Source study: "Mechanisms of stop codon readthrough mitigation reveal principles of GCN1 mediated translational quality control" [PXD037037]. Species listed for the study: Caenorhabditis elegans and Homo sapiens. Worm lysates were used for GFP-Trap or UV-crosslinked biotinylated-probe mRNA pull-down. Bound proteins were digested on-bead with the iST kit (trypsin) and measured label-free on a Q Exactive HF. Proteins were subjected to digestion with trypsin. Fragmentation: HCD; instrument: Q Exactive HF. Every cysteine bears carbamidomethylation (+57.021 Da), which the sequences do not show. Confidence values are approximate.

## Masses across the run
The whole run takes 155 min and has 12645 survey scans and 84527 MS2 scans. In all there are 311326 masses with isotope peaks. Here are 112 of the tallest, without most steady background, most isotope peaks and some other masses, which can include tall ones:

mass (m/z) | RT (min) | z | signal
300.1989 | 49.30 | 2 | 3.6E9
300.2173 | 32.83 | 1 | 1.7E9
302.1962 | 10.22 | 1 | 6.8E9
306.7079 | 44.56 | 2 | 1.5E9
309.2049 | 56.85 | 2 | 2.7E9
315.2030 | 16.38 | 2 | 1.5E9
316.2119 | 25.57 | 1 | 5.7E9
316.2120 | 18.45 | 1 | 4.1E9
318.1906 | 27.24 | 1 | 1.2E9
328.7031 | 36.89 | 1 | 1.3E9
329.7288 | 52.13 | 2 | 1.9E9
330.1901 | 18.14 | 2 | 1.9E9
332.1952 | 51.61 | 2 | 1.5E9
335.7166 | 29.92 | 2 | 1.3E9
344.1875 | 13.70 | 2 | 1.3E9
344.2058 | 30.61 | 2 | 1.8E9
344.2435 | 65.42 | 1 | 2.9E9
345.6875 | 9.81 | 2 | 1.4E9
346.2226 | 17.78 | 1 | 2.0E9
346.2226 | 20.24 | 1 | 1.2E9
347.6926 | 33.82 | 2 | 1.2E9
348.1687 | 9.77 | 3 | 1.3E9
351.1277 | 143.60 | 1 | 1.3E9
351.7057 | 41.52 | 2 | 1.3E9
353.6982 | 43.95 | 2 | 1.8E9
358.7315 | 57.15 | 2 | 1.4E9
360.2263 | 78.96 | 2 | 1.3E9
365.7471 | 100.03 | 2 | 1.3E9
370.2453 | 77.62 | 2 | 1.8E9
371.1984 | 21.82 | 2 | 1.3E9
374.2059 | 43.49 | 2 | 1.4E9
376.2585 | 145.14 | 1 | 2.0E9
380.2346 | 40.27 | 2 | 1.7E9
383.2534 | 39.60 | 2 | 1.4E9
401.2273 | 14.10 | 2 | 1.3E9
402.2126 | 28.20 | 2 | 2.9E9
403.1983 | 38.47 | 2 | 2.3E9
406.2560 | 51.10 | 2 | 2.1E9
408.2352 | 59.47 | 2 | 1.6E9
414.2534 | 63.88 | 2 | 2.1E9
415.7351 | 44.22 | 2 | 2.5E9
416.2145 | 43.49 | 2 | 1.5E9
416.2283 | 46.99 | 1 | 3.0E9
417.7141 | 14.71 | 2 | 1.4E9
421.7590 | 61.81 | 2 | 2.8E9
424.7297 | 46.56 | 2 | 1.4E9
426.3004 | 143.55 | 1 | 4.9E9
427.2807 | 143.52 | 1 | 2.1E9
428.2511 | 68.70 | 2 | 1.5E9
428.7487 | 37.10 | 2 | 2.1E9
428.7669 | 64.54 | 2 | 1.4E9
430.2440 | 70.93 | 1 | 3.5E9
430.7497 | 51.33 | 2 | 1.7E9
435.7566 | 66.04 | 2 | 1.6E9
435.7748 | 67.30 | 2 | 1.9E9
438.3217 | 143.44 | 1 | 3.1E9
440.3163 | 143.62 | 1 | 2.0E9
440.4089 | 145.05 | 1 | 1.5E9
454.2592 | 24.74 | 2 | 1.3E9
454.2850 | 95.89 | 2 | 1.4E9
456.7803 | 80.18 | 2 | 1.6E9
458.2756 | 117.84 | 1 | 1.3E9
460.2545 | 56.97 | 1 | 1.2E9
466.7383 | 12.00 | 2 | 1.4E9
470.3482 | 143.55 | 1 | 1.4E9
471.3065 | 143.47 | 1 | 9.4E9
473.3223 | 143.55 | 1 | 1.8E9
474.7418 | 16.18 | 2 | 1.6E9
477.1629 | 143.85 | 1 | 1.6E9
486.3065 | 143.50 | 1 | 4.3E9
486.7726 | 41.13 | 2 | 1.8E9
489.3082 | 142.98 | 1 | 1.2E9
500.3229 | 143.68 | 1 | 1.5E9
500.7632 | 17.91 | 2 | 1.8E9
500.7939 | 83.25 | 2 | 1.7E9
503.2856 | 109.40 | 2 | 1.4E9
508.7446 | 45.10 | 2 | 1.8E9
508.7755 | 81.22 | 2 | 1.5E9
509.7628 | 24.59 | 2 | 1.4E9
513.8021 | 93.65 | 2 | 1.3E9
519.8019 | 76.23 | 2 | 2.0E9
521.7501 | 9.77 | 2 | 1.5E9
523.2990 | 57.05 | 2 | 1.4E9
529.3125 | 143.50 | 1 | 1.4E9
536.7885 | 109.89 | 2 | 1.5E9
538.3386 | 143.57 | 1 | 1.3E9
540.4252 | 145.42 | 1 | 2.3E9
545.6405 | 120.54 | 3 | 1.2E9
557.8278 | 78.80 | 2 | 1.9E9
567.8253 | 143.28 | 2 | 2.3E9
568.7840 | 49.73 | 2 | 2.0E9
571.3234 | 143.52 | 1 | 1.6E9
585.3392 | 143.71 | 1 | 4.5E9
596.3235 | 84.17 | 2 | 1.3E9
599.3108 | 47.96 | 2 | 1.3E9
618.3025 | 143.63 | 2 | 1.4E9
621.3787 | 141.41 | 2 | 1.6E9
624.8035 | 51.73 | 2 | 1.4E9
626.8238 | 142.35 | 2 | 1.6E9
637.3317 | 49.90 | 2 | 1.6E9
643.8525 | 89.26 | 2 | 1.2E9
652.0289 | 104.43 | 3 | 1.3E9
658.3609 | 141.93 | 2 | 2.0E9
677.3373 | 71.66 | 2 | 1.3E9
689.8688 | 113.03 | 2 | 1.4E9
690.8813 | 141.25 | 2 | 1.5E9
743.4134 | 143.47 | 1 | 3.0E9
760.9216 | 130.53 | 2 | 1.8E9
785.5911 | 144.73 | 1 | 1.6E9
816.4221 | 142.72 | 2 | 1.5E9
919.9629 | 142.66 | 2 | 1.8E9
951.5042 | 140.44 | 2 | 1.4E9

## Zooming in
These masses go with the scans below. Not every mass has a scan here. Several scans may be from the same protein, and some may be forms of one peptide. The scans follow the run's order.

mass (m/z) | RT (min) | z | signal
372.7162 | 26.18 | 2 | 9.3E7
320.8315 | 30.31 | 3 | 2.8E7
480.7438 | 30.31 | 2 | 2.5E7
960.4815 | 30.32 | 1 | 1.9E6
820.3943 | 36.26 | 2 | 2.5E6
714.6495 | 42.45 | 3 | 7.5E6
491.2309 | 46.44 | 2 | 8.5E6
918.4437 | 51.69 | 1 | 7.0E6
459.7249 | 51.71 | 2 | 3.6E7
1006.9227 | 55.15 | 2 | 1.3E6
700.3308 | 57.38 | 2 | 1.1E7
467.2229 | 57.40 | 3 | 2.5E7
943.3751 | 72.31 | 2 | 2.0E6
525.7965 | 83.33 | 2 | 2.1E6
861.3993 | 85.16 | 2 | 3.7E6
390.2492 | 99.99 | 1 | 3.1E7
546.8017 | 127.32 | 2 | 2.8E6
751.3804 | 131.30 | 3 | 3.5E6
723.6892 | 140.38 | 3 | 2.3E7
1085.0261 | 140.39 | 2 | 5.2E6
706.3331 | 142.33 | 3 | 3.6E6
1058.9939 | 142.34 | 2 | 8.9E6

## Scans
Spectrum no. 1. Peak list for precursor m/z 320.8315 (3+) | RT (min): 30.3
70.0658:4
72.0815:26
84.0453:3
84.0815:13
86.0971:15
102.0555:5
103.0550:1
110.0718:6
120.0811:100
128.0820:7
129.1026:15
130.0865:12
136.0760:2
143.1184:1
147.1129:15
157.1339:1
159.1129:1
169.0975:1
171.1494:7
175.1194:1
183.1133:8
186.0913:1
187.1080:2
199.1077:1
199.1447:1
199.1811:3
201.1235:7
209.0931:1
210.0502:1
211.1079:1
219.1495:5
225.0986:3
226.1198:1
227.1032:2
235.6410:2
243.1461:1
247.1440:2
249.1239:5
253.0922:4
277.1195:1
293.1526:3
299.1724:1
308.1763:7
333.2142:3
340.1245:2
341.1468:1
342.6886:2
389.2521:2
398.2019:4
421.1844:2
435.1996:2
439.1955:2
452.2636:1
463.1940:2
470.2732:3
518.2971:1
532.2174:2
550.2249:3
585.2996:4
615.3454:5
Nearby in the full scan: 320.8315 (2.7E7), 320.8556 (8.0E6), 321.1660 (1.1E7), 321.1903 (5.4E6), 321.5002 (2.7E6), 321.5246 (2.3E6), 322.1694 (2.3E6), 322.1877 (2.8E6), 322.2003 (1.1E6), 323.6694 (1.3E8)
Candidate: FEVDHSVK, 0.99
What each peak is: y1 at 147.11; y3 at 333.21; y4 at 470.27; y4^2 at 235.64; y5 at 585.30; y5^2 at 293.15; y6^2 at 342.69; b2 at 277.12; y1-H2O at 129.10; y1-NH3 at 130.09; y4-H2O at 452.26; y7-H2O^2 at 398.20; a2 at 249.12; int SV-CO at 159.11; int SV-H2O at 169.10; int SV at 187.11; int HS at 225.10; int DH at 253.09; int DHS at 340.12; int VDHS at 439.20; V immonium at 72.08; E-H2O immonium at 84.05; K-NH3 immonium at 84.08; E immonium at 102.06; H immonium at 110.07; F immonium at 120.08

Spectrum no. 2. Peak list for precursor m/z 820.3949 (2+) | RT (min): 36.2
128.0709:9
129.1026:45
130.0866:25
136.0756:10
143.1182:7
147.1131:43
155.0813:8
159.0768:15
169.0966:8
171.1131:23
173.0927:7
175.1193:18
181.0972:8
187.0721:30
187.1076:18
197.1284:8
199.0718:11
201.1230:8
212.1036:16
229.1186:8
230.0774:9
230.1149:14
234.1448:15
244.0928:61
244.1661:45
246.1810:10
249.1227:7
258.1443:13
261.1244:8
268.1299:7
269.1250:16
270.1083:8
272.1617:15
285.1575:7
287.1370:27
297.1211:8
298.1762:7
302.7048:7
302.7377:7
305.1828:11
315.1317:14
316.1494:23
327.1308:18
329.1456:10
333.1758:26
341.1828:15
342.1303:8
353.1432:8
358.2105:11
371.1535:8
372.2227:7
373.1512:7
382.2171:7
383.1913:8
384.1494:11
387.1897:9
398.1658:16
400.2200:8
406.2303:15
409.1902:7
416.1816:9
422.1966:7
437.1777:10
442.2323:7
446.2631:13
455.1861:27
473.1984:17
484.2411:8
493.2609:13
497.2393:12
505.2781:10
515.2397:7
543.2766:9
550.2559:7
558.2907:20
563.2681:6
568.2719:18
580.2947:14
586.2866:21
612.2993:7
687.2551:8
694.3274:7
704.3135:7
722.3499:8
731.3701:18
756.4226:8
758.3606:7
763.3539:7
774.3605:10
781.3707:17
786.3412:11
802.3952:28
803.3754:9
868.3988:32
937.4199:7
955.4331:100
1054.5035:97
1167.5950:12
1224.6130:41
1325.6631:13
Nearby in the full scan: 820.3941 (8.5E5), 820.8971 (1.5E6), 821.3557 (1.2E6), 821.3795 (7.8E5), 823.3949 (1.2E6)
Candidate: ADGATGIVSSSNSSTASK, 0.99
What each peak is: y1 at 147.11; y2 at 234.14; y3 at 305.18; y4 at 406.23; y5 at 493.26; y6 at 580.29; y7 at 694.33; y8 at 781.37; y9 at 868.40; y10 at 955.43; y11 at 1054.50; y12 at 1167.60; y13 at 1224.61; y14 at 1325.66; b2 at 187.07; b3 at 244.09; b4 at 315.13; b5 at 416.18; b6 at 473.20; b7 at 586.29; y1-H2O at 129.10; y1-NH3 at 130.09; y6-NH3 at 563.27; y8-H2O at 763.35; y10-H2O at 937.42; b4-H2O at 297.12; b5-H2O at 398.17; b6-H2O at 455.19; b7-H2O at 568.27; a2 at 159.08; a4 at 287.14; a7 at 558.29; int GI-CO at 143.12; int AT-H2O at 155.08; int VS-H2O at 169.10; int GI at 171.11; int AT at 173.09; int VS at 187.11; int GAT-H2O at 212.10; int GAT at 230.11; int TGI at 272.16

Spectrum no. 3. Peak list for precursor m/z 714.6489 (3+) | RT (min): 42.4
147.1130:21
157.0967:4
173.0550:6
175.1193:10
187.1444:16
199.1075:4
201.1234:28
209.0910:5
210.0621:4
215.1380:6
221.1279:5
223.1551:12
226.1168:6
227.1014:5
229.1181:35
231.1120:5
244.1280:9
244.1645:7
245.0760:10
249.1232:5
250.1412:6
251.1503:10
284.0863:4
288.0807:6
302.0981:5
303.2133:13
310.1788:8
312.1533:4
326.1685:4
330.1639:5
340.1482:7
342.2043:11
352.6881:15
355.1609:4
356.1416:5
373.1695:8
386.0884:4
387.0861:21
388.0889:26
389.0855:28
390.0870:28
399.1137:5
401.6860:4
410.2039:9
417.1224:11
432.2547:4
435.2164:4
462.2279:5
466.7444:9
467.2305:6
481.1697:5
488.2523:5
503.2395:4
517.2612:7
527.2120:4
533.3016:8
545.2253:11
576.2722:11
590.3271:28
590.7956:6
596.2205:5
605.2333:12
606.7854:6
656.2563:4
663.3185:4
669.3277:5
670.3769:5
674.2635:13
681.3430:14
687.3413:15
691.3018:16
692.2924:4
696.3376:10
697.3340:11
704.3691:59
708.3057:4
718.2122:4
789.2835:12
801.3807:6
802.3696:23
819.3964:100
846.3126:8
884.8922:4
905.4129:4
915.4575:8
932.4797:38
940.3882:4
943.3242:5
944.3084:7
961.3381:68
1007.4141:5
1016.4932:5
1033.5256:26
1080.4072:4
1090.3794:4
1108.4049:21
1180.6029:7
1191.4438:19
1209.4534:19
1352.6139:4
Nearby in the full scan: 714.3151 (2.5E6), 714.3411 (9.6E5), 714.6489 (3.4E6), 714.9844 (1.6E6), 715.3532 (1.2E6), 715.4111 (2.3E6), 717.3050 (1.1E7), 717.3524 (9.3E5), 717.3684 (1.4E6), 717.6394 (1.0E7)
Candidate: KDEGDEDGDFTIDNGTERK selected as M+1, 0.99
What each peak is: y1 at 147.11; y2 at 303.21; y3 at 432.25; y4 at 533.30; y5 at 590.33; y6 at 704.37; y6^2 at 352.69; y7 at 819.40; y7^2 at 410.20; y8 at 932.48; y8^2 at 466.74; y9 at 1033.53; y9^2 at 517.26; y10 at 1180.60; y10^2 at 590.80; y16^2 at 884.89; b2 at 244.13; b3 at 373.17; b5 at 545.23; b6 at 674.26; b7 at 789.28; b8 at 846.31; b9 at 961.34; b9^2 at 481.17; b10 at 1108.40; b11 at 1209.45; b11^2 at 605.23; y6-NH3 at 687.34; y7-H2O at 801.38; y7-NH3 at 802.37; y7-NH3^2 at 401.69; y8-NH3 at 915.46; y9-NH3 at 1016.49; y17-H2O^2 at 940.39; b2-H2O at 226.12; b2-NH3 at 227.10; b3-H2O at 355.16; b3-NH3 at 356.14; b5-H2O at 527.21; b6-H2O at 656.26; b9-H2O at 943.32; b9-NH3 at 944.31; b10-H2O at 1090.38; b11-H2O at 1191.44; b11-H2O^2 at 596.22; a10 at 1080.41; p-H2O^3 at 708.31; int GD at 173.06; int TI-CO at 187.14; int ID-CO at 201.12; int TI at 215.14; int FT-CO at 221.13; int ID at 229.12; int FT-H2O at 231.11; int DE at 245.08; int FT at 249.12; int DEG-H2O at 284.09; int DGD at 288.08; int DEG at 302.10; int TID-H2O at 312.15; int TID at 330.16; int DEGD at 417.12

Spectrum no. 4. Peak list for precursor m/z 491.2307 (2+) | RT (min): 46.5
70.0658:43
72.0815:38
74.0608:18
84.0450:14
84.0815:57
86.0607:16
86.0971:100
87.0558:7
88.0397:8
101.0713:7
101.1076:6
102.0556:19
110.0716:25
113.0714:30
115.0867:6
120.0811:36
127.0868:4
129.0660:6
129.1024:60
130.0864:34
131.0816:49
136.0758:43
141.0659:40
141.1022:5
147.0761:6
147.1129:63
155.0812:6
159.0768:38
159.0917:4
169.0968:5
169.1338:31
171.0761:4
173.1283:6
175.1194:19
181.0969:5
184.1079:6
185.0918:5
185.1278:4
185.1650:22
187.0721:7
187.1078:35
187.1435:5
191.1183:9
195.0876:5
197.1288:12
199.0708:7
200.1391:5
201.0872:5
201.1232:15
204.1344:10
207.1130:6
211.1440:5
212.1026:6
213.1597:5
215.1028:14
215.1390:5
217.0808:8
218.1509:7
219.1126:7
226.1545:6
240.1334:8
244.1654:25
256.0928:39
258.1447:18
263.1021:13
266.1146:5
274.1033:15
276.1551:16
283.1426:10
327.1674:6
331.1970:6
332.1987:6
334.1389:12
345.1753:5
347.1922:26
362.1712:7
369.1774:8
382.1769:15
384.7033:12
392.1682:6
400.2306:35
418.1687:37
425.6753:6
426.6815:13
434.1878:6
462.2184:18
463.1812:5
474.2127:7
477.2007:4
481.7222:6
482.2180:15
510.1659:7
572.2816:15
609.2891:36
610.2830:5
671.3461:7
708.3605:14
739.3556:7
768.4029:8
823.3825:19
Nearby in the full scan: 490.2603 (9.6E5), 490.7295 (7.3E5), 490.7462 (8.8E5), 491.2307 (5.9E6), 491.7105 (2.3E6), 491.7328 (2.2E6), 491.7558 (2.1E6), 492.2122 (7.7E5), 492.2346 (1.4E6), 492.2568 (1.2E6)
Candidate: GTDVFDAEK, 0.99
What each peak is: y1 at 147.11; y2 at 276.16; y3 at 347.19; y4 at 462.22; y5 at 609.29; y6 at 708.36; y7 at 823.38; b2 at 159.08; b3 at 274.10; y1-H2O at 129.10; y1-NH3 at 130.09; y2-H2O at 258.14; b2-H2O at 141.07; b3-H2O at 256.09; a2 at 131.08; int FDA at 334.14; int DVF at 362.17; int FDAE at 463.18; int DVFD at 477.20; V immonium at 72.08; T immonium at 74.06; E-H2O immonium at 84.05; K-NH3 immonium at 84.08; D immonium at 88.04; K immonium at 101.11; E immonium at 102.06; F immonium at 120.08

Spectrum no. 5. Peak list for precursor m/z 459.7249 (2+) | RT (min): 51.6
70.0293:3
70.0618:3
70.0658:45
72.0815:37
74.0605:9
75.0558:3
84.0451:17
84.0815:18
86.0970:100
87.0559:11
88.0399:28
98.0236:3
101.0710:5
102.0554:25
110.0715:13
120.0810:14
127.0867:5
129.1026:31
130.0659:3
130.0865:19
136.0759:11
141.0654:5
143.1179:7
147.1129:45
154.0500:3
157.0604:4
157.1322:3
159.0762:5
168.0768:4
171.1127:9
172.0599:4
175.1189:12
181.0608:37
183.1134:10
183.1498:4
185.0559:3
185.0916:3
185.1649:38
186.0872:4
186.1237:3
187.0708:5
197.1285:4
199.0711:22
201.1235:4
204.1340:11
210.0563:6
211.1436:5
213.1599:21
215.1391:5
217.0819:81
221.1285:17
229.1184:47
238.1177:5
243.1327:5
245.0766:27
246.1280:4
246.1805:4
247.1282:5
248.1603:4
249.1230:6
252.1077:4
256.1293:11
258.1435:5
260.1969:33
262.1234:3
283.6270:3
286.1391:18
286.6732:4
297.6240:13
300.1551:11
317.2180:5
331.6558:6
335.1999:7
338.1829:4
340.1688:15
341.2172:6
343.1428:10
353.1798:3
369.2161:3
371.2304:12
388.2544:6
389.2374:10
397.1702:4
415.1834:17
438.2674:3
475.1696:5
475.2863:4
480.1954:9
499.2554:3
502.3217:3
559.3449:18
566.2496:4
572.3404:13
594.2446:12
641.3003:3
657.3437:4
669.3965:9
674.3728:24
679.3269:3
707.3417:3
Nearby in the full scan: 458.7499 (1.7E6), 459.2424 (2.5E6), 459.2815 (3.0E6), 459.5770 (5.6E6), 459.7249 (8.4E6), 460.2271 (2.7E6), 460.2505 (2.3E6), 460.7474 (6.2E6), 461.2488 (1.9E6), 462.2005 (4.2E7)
Candidate: DEDGLEIK, 0.99
What each peak is: y1 at 147.11; y2 at 260.20; y3 at 389.24; y4 at 502.32; y5 at 559.34; y6 at 674.37; b2 at 245.08; y1-H2O at 129.10; y1-NH3 at 130.09; y3-H2O at 371.23; y6-NH3 at 657.34; a1 at 88.04; a2 at 217.08; int DGL at 286.14; int GLE at 300.16; int EDGL at 415.18; E-H2O immonium at 84.05; K-NH3 immonium at 84.08; L/I immonium at 86.10; E immonium at 102.06

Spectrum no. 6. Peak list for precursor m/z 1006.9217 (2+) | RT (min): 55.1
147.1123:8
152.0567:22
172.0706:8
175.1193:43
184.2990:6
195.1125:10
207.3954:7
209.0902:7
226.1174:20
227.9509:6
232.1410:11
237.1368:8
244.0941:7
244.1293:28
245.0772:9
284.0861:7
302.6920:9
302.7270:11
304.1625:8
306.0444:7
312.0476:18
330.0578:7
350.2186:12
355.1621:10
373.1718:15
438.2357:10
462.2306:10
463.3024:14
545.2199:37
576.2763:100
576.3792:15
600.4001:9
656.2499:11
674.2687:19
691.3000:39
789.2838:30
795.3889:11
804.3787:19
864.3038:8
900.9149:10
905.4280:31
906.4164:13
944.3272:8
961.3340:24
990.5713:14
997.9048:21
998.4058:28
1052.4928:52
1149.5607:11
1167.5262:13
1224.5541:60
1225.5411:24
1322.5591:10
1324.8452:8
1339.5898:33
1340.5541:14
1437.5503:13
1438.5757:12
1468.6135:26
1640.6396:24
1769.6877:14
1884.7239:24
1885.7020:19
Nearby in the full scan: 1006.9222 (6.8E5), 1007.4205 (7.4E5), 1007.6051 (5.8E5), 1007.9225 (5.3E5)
Candidate: KDEGDEDGDFTIDNGTER, 0.99
What each peak is: y1 at 175.12; y2 at 304.16; y4 at 462.23; y5 at 576.28; y6 at 691.30; y7 at 804.38; y8 at 905.43; y9 at 1052.49; y10 at 1167.53; y11 at 1224.55; y12 at 1339.59; y13 at 1468.61; y15 at 1640.64; y16 at 1769.69; y17 at 1884.72; b2 at 244.13; b3 at 373.17; b5 at 545.22; b6 at 674.27; b7 at 789.28; b9 at 961.33; b12 at 1322.56; b13 at 1437.55; b2-H2O at 226.12; b3-H2O at 355.16; b6-H2O at 656.25; b9-NH3 at 944.33; p-H2O^2 at 997.90; p-NH3^2 at 998.41; int NG at 172.07; int DE at 245.08

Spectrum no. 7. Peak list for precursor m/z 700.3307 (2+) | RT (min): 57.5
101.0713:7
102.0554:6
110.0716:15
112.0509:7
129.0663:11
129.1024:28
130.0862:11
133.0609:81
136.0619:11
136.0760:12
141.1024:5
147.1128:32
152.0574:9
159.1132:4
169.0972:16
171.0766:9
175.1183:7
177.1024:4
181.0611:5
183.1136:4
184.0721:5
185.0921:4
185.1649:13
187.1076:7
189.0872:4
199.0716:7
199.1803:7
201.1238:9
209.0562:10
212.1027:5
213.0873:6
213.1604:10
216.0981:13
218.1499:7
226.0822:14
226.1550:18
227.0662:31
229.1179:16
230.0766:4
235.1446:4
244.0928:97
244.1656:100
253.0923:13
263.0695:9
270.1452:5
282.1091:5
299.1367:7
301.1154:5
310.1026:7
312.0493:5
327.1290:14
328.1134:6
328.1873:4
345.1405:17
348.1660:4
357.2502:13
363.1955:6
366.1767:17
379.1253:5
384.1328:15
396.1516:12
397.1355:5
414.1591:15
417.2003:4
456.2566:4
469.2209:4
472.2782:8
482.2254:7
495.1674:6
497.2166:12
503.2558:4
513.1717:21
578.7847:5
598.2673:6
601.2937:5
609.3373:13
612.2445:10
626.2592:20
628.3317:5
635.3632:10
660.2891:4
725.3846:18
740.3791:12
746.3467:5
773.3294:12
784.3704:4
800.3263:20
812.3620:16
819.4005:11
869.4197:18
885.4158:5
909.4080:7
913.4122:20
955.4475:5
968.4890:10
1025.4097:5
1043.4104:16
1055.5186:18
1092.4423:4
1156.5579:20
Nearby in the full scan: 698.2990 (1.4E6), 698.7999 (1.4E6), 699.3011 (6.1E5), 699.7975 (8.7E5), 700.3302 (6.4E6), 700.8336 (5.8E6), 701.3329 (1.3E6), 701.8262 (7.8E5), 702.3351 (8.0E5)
Candidate: DQTSVEMHDIPK, 0.99
What each peak is: y1 at 147.11; y2 at 244.17; y3 at 357.25; y4 at 472.28; y5 at 609.34; y6 at 740.38; y7 at 869.42; y8 at 968.49; y9 at 1055.52; y10 at 1156.56; y10^2 at 578.78; b2 at 244.09; b3 at 345.14; b6 at 660.29; b9 at 1043.41; y1-H2O at 129.10; y1-NH3 at 130.09; y2-H2O at 226.16; b2-H2O at 226.08; b2-NH3 at 227.07; b3-H2O at 327.13; b3-NH3 at 328.11; b4-H2O at 414.16; a2 at 216.10; int SV-CO at 159.11; int SV-H2O at 169.10; int TS-H2O at 171.08; int SV at 187.11; int TS at 189.09; int VE-CO at 201.12; int VE at 229.12; int HD at 253.09; int HDI at 366.18; int MHD at 384.13; int TSVE at 417.20; int VEMH at 497.22; Q immonium at 101.07; E immonium at 102.06; H immonium at 110.07

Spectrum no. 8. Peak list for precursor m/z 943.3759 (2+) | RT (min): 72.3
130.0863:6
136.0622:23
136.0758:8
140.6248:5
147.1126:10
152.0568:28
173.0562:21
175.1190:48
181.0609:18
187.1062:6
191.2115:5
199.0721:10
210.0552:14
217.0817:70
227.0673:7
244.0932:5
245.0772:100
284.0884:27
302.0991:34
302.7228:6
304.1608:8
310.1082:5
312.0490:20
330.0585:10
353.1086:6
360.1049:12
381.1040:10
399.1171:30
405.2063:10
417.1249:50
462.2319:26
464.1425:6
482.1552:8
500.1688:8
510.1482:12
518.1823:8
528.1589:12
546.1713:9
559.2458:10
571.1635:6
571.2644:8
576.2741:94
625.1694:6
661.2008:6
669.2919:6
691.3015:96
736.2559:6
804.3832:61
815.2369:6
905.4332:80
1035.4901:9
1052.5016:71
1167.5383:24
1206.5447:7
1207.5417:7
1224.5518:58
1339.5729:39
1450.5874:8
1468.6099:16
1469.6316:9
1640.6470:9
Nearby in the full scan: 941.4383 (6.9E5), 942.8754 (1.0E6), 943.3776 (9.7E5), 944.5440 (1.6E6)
Candidate: DEGDEDGDFTIDNGTER selected as M+1, 0.99
What each peak is: y1 at 175.12; y2 at 304.16; y3 at 405.21; y4 at 462.23; y5 at 576.27; y6 at 691.30; y7 at 804.38; y8 at 905.43; y9 at 1052.50; y10 at 1167.54; y11 at 1224.55; y12 at 1339.57; y13 at 1468.61; b2 at 245.08; b3 at 302.10; b4 at 417.12; b5 at 546.17; b6 at 661.20; y5-NH3 at 559.25; y11-H2O at 1206.54; b2-H2O at 227.07; b3-H2O at 284.09; b4-H2O at 399.12; b5-H2O at 528.16; b8-H2O at 815.24; a2 at 217.08; int GD at 173.06; int DED at 360.10; y11-H2O M+1 at 1207.54

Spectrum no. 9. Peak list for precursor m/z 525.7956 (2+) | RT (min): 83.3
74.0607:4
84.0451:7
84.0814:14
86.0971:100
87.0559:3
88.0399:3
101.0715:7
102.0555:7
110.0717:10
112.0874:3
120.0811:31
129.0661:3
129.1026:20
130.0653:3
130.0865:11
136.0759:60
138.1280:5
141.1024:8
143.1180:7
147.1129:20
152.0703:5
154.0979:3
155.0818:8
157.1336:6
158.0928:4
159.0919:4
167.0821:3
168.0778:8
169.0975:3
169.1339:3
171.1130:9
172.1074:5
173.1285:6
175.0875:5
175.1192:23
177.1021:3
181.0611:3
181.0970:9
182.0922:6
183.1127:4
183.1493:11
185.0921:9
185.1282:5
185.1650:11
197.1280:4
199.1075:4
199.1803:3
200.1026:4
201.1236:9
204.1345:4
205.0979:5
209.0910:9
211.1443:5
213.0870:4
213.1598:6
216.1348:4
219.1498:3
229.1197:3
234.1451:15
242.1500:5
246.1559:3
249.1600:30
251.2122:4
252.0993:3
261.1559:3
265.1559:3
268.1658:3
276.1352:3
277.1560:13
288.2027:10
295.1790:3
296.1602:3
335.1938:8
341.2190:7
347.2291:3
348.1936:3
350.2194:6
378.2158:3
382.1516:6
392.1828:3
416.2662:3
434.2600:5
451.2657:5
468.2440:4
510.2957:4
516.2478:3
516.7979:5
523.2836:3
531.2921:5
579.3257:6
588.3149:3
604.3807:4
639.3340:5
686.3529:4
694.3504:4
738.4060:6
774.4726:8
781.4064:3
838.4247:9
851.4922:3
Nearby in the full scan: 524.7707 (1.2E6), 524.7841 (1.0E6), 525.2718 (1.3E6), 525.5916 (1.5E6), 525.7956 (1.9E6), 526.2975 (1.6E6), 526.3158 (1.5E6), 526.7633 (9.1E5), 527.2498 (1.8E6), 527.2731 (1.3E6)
Candidate: QAIVEYLSK, 0.99
What each peak is: y1 at 147.11; y2 at 234.15; y3 at 347.23; y4 at 510.30; y5 at 639.33; y6 at 738.41; y7 at 851.49; b2 at 200.10; y1-H2O at 129.10; y1-NH3 at 130.09; y2-H2O at 216.13; b2-H2O at 182.09; b3-H2O at 295.18; b3-NH3 at 296.16; b5-H2O at 523.28; b6-H2O at 686.35; a1 at 101.07; a2 at 172.11; p-H2O^2 at 516.80; int VEY at 392.18; E-H2O immonium at 84.05; K-NH3 immonium at 84.08; L/I immonium at 86.10; E immonium at 102.06; Y immonium at 136.08

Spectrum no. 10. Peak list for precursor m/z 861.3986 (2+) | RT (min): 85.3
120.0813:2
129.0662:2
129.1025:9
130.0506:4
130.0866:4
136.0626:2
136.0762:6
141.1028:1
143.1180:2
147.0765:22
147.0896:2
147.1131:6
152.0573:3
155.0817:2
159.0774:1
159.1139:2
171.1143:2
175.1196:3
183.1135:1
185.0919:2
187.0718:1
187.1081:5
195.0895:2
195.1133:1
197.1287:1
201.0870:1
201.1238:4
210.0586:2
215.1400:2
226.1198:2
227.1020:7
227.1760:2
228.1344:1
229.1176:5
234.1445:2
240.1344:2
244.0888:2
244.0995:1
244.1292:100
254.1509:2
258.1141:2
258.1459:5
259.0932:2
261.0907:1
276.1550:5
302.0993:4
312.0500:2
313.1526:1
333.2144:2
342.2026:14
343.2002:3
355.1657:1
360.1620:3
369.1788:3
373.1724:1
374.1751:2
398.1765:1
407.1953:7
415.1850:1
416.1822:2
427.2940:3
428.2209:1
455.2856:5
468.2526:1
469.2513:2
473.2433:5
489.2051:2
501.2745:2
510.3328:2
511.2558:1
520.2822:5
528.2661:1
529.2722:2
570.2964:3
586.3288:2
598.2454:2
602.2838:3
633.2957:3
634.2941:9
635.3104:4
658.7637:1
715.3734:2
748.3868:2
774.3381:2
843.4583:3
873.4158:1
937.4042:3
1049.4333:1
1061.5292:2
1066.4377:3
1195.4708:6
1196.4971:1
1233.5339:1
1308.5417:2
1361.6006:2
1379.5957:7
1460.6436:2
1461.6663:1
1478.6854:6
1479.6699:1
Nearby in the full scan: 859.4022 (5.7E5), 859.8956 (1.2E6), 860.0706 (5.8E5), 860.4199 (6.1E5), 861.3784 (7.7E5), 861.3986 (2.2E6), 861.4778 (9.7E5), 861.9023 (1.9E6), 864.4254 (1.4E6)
Candidate: KDETEGNYEELAVPQ, 0.99
What each peak is: y1 at 147.08; y3 at 343.20; b2 at 244.13; b3 at 373.17; b7 at 774.34; b8 at 937.40; b9 at 1066.44; b10 at 1195.47; b10^2 at 598.25; b11 at 1308.54; b12 at 1379.60; b13 at 1478.69; y1-H2O at 129.07; y1-NH3 at 130.05; b2-H2O at 226.12; b2-NH3 at 227.10; b3-H2O at 355.17; b12-H2O at 1361.60; b13-H2O at 1460.64; b13-NH3 at 1461.67; int AV-CO at 143.12; int EG-CO at 159.08; int AV at 171.11; int EG at 187.07; int VP at 197.13; int EE at 259.09; Y immonium at 136.08

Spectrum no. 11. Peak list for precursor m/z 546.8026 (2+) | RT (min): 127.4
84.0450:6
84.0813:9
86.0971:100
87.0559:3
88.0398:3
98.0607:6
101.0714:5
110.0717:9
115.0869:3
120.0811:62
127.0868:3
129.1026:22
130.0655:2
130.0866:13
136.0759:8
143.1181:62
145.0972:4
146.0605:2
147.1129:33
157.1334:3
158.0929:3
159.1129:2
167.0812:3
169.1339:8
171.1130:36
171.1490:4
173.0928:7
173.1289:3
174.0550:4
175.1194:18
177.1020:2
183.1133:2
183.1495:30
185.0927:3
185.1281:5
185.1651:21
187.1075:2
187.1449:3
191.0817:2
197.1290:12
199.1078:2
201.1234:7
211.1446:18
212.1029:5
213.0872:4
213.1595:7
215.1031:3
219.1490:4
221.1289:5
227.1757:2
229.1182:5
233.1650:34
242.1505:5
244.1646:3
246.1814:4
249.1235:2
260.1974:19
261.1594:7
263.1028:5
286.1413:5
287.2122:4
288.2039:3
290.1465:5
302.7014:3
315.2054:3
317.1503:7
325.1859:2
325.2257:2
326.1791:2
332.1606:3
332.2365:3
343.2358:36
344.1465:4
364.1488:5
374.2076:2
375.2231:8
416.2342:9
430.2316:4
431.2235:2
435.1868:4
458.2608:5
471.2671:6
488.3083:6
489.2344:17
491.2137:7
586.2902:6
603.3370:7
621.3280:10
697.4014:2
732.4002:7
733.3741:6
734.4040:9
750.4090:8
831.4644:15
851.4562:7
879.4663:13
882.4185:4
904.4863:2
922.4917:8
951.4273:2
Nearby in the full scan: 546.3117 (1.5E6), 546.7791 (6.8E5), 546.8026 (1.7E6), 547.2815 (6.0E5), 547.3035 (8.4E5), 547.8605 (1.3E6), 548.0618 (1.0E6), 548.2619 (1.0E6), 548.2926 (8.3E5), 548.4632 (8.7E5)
Candidate: GLATFDIDLK, 0.99
What each peak is: y1 at 147.11; y2 at 260.20; y3 at 375.22; y4 at 488.31; y5 at 603.34; y6 at 750.41; y7 at 851.46; y8 at 922.49; b2 at 171.11; b3 at 242.15; y1-H2O at 129.10; y1-NH3 at 130.09; y6-H2O at 732.40; y6-NH3 at 733.37; y8-H2O at 904.49; b4-H2O at 325.19; a2 at 143.12; int AT-CO at 145.10; int LA-CO at 157.13; int AT at 173.09; int LA at 185.13; int DI-CO at 201.12; int TF-CO at 221.13; int DI at 229.12; int TF at 249.12; int FD at 263.10; int DID at 344.15; int TFD at 364.15; int ATFD at 435.19; int FDID at 491.21; K-NH3 immonium at 84.08; L/I immonium at 86.10; D immonium at 88.04; F immonium at 120.08

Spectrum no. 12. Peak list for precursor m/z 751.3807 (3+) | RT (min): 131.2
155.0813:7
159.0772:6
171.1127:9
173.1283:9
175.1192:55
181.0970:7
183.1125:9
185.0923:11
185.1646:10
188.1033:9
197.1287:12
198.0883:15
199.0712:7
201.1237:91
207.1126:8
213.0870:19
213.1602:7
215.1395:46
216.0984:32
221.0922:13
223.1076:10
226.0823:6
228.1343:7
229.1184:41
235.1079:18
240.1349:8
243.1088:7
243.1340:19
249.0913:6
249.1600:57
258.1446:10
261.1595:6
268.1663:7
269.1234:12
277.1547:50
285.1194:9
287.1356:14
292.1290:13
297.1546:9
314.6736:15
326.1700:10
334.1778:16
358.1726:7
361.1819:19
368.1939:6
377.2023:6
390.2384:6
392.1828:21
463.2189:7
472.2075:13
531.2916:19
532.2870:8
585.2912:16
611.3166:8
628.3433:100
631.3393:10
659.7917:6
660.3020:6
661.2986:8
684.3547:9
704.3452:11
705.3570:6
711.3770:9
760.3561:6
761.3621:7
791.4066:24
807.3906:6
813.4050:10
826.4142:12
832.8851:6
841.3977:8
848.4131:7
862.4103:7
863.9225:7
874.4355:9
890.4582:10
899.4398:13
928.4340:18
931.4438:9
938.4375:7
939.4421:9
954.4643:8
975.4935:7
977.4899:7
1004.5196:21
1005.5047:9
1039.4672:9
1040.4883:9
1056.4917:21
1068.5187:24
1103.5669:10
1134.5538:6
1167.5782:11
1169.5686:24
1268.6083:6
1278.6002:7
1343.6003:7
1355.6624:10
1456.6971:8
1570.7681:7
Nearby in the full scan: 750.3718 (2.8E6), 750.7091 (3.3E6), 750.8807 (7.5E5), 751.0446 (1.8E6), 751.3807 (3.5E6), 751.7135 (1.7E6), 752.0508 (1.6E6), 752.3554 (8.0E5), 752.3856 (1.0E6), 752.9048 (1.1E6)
Candidate: IYLYQNTSVIQDEVLCHR selected as M+1, 0.99
What each peak is: y1 at 175.12; y3 at 472.21; y4 at 585.29; y5 at 684.35; y6 at 813.41; y7 at 928.43; y8 at 1056.49; y9 at 1169.57; y11 at 1355.66; y12 at 1456.70; y13 at 1570.77; y15^2 at 931.44; b2 at 277.15; b3 at 390.24; y8-NH3 at 1039.47; y14-NH3^2 at 841.40; a2 at 249.16

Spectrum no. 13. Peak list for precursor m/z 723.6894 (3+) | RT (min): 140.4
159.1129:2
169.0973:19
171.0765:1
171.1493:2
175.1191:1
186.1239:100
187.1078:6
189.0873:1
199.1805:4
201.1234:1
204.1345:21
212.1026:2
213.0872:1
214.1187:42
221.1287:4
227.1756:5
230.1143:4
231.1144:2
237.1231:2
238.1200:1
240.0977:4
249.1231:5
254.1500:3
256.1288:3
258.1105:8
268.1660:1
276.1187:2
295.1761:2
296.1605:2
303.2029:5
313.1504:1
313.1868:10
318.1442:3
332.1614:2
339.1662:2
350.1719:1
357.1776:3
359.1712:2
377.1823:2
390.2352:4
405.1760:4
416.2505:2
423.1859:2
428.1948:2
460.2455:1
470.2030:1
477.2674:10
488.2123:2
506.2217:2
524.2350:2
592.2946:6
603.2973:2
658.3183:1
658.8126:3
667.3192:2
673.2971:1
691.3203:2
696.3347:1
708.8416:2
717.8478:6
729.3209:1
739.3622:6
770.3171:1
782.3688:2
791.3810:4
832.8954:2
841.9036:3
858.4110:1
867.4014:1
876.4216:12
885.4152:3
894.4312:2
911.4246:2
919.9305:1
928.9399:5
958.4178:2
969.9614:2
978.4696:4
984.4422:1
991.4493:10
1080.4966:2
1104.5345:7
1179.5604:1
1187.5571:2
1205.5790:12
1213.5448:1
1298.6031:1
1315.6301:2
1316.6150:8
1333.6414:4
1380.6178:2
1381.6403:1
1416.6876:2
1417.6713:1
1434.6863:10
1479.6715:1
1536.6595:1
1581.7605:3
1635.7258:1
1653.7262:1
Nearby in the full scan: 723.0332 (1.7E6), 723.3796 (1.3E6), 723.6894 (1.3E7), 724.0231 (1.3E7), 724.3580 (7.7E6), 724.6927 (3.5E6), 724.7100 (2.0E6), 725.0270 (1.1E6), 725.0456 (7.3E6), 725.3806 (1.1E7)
Candidate: NVVSSTFTQTLDHFDSSVGK, 0.99
What each peak is: y2 at 204.13; y3 at 303.20; y4 at 390.24; y5 at 477.27; y6 at 592.29; y7 at 739.36; y8 at 876.42; y9 at 991.45; y10 at 1104.53; y11 at 1205.58; y11^2 at 603.30; y12 at 1333.64; y12^2 at 667.32; y13 at 1434.69; y13^2 at 717.85; y14 at 1581.76; y14^2 at 791.38; y15^2 at 841.90; y16^2 at 885.42; y17^2 at 928.94; y18^2 at 978.47; b2 at 214.12; b3 at 313.19; y2-NH3 at 187.11; y5-NH3 at 460.25; y8-H2O at 858.41; y12-H2O at 1315.63; y12-NH3 at 1316.62; y12-H2O^2 at 658.32; y12-NH3^2 at 658.81; y13-H2O at 1416.69; y13-NH3 at 1417.67; y13-H2O^2 at 708.84; y14-H2O^2 at 782.37; y15-H2O^2 at 832.90; y17-H2O^2 at 919.93; y18-NH3^2 at 969.96; b3-H2O at 295.18; b3-NH3 at 296.16; a2 at 186.12; int ST-H2O at 171.08; int ST at 189.09; int TQ-H2O at 212.10; int TF-CO at 221.13; int TQ at 230.11; int TF-H2O at 231.11; int TF at 249.12; int SST-H2O at 258.11; int SST at 276.12; int TFT-H2O at 332.16; int TFT at 350.17; int FTQ-H2O at 359.17; int FTQ at 377.18; int SSTF at 423.19

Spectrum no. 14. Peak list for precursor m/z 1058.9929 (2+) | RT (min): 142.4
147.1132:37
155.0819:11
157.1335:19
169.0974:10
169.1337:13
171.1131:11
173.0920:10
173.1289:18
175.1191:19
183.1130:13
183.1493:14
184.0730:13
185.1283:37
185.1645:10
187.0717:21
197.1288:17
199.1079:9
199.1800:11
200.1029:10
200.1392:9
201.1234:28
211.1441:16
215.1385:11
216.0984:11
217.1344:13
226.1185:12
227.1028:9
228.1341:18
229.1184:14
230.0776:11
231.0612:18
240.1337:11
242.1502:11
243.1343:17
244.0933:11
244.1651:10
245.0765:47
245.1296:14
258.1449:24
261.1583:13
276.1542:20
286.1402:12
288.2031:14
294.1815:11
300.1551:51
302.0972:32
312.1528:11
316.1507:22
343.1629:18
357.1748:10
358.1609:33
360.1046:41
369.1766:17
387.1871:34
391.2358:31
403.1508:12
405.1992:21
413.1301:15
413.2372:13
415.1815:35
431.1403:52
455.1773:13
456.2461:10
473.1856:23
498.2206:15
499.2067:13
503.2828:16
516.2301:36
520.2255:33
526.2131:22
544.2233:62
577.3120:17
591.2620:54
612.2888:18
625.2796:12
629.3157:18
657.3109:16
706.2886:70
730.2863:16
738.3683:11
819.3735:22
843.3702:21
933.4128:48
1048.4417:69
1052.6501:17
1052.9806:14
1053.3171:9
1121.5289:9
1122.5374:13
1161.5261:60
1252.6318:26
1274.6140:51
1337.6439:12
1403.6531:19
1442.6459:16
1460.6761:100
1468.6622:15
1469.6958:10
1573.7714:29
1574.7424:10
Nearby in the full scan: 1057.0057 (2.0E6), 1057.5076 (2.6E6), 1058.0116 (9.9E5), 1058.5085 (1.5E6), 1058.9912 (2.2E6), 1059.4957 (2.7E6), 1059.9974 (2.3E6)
Candidate: IADDELGELLDNIDADEEK, 0.99
What each peak is: y1 at 147.11; y2 at 276.15; y3 at 405.20; y4 at 520.23; y5 at 591.26; y6 at 706.29; y7 at 819.37; y8 at 933.41; y9 at 1048.44; y10 at 1161.53; y11 at 1274.61; y12 at 1403.65; y13 at 1460.68; y14 at 1573.77; b2 at 185.13; b3 at 300.16; b4 at 415.18; b5 at 544.22; b6 at 657.31; b8 at 843.37; y2-H2O at 258.14; y3-H2O at 387.19; b5-H2O at 526.21; a2 at 157.13; a5 at 516.23; a6 at 629.32; int LG at 171.11; int AD at 187.07; int NI-CO at 200.14; int LD-CO at 201.12; int EL-CO at 215.14; int NI at 228.13; int LD at 229.12; int DN at 230.08; int DD at 231.06; int EL at 243.13; int DE at 245.08; int ADD at 302.10; int LDN at 343.16; int DEL at 358.16; int DDE at 360.10; int LGEL at 413.24; int ADDE at 431.14; int LLDN at 456.25; int DDEL at 473.19

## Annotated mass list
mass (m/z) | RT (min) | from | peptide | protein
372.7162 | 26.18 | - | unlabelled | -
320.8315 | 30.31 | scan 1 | FEVDHSVK | del-6
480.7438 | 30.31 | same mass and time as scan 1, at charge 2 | FEVDHSVK | del-6
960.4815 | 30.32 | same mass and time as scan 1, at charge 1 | FEVDHSVK | del-6
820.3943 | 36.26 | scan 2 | ADGATGIVSSSNSSTASK | unc-43
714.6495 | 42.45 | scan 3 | KDEGDEDGDFTIDNGTERK selected as M+1 | del-6
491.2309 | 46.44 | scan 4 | GTDVFDAEK | Activating signal cointegrator 1 complex subunit 3 (Q9XWI1)
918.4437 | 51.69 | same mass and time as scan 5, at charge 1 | DEDGLEIK | fkb-5
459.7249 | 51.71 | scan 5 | DEDGLEIK | fkb-5
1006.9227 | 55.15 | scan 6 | KDEGDEDGDFTIDNGTER | del-6
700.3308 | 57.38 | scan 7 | DQTSVEMHDIPK | del-6
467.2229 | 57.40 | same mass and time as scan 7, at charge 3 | DQTSVEMHDIPK | del-6
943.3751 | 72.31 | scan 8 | DEGDEDGDFTIDNGTER selected as M+1 | del-6
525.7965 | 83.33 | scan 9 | QAIVEYLSK | Activating signal cointegrator 1 complex subunit 3 (Q9XWI1)
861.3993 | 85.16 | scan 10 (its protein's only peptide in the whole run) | KDETEGNYEELAVPQ | Uncharacterized protein (C5VUK3) (rests on one peptide)
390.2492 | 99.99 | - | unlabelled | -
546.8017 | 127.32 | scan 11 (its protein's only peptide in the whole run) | GLATFDIDLK | Y47D3A.21 (rests on one peptide)
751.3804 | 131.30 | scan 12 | IYLYQNTSVIQDEVLCHR selected as M+1 | rpac-40
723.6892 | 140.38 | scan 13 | NVVSSTFTQTLDHFDSSVGK | K12H4.7
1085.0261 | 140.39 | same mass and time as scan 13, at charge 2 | NVVSSTFTQTLDHFDSSVGK | K12H4.7
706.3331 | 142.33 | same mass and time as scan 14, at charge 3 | IADDELGELLDNIDADEEK | ost-1
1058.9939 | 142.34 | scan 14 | IADDELGELLDNIDADEEK | ost-1

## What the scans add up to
- Scans 1, 3, 6, 7 and 8: 5 peptides of Amiloride-sensitive sodium channel (del-6, Q8MPW0). These scans cover residues 7-18, 418-425 and 508-526 of its 577 residues.
- Scans 4 and 9: 2 peptides of Activating signal cointegrator 1 complex subunit 3 (CELE_Y54E2A.4, Q9XWI1). These scans cover residues 667-675 and 1604-1612 of its 2017 residues.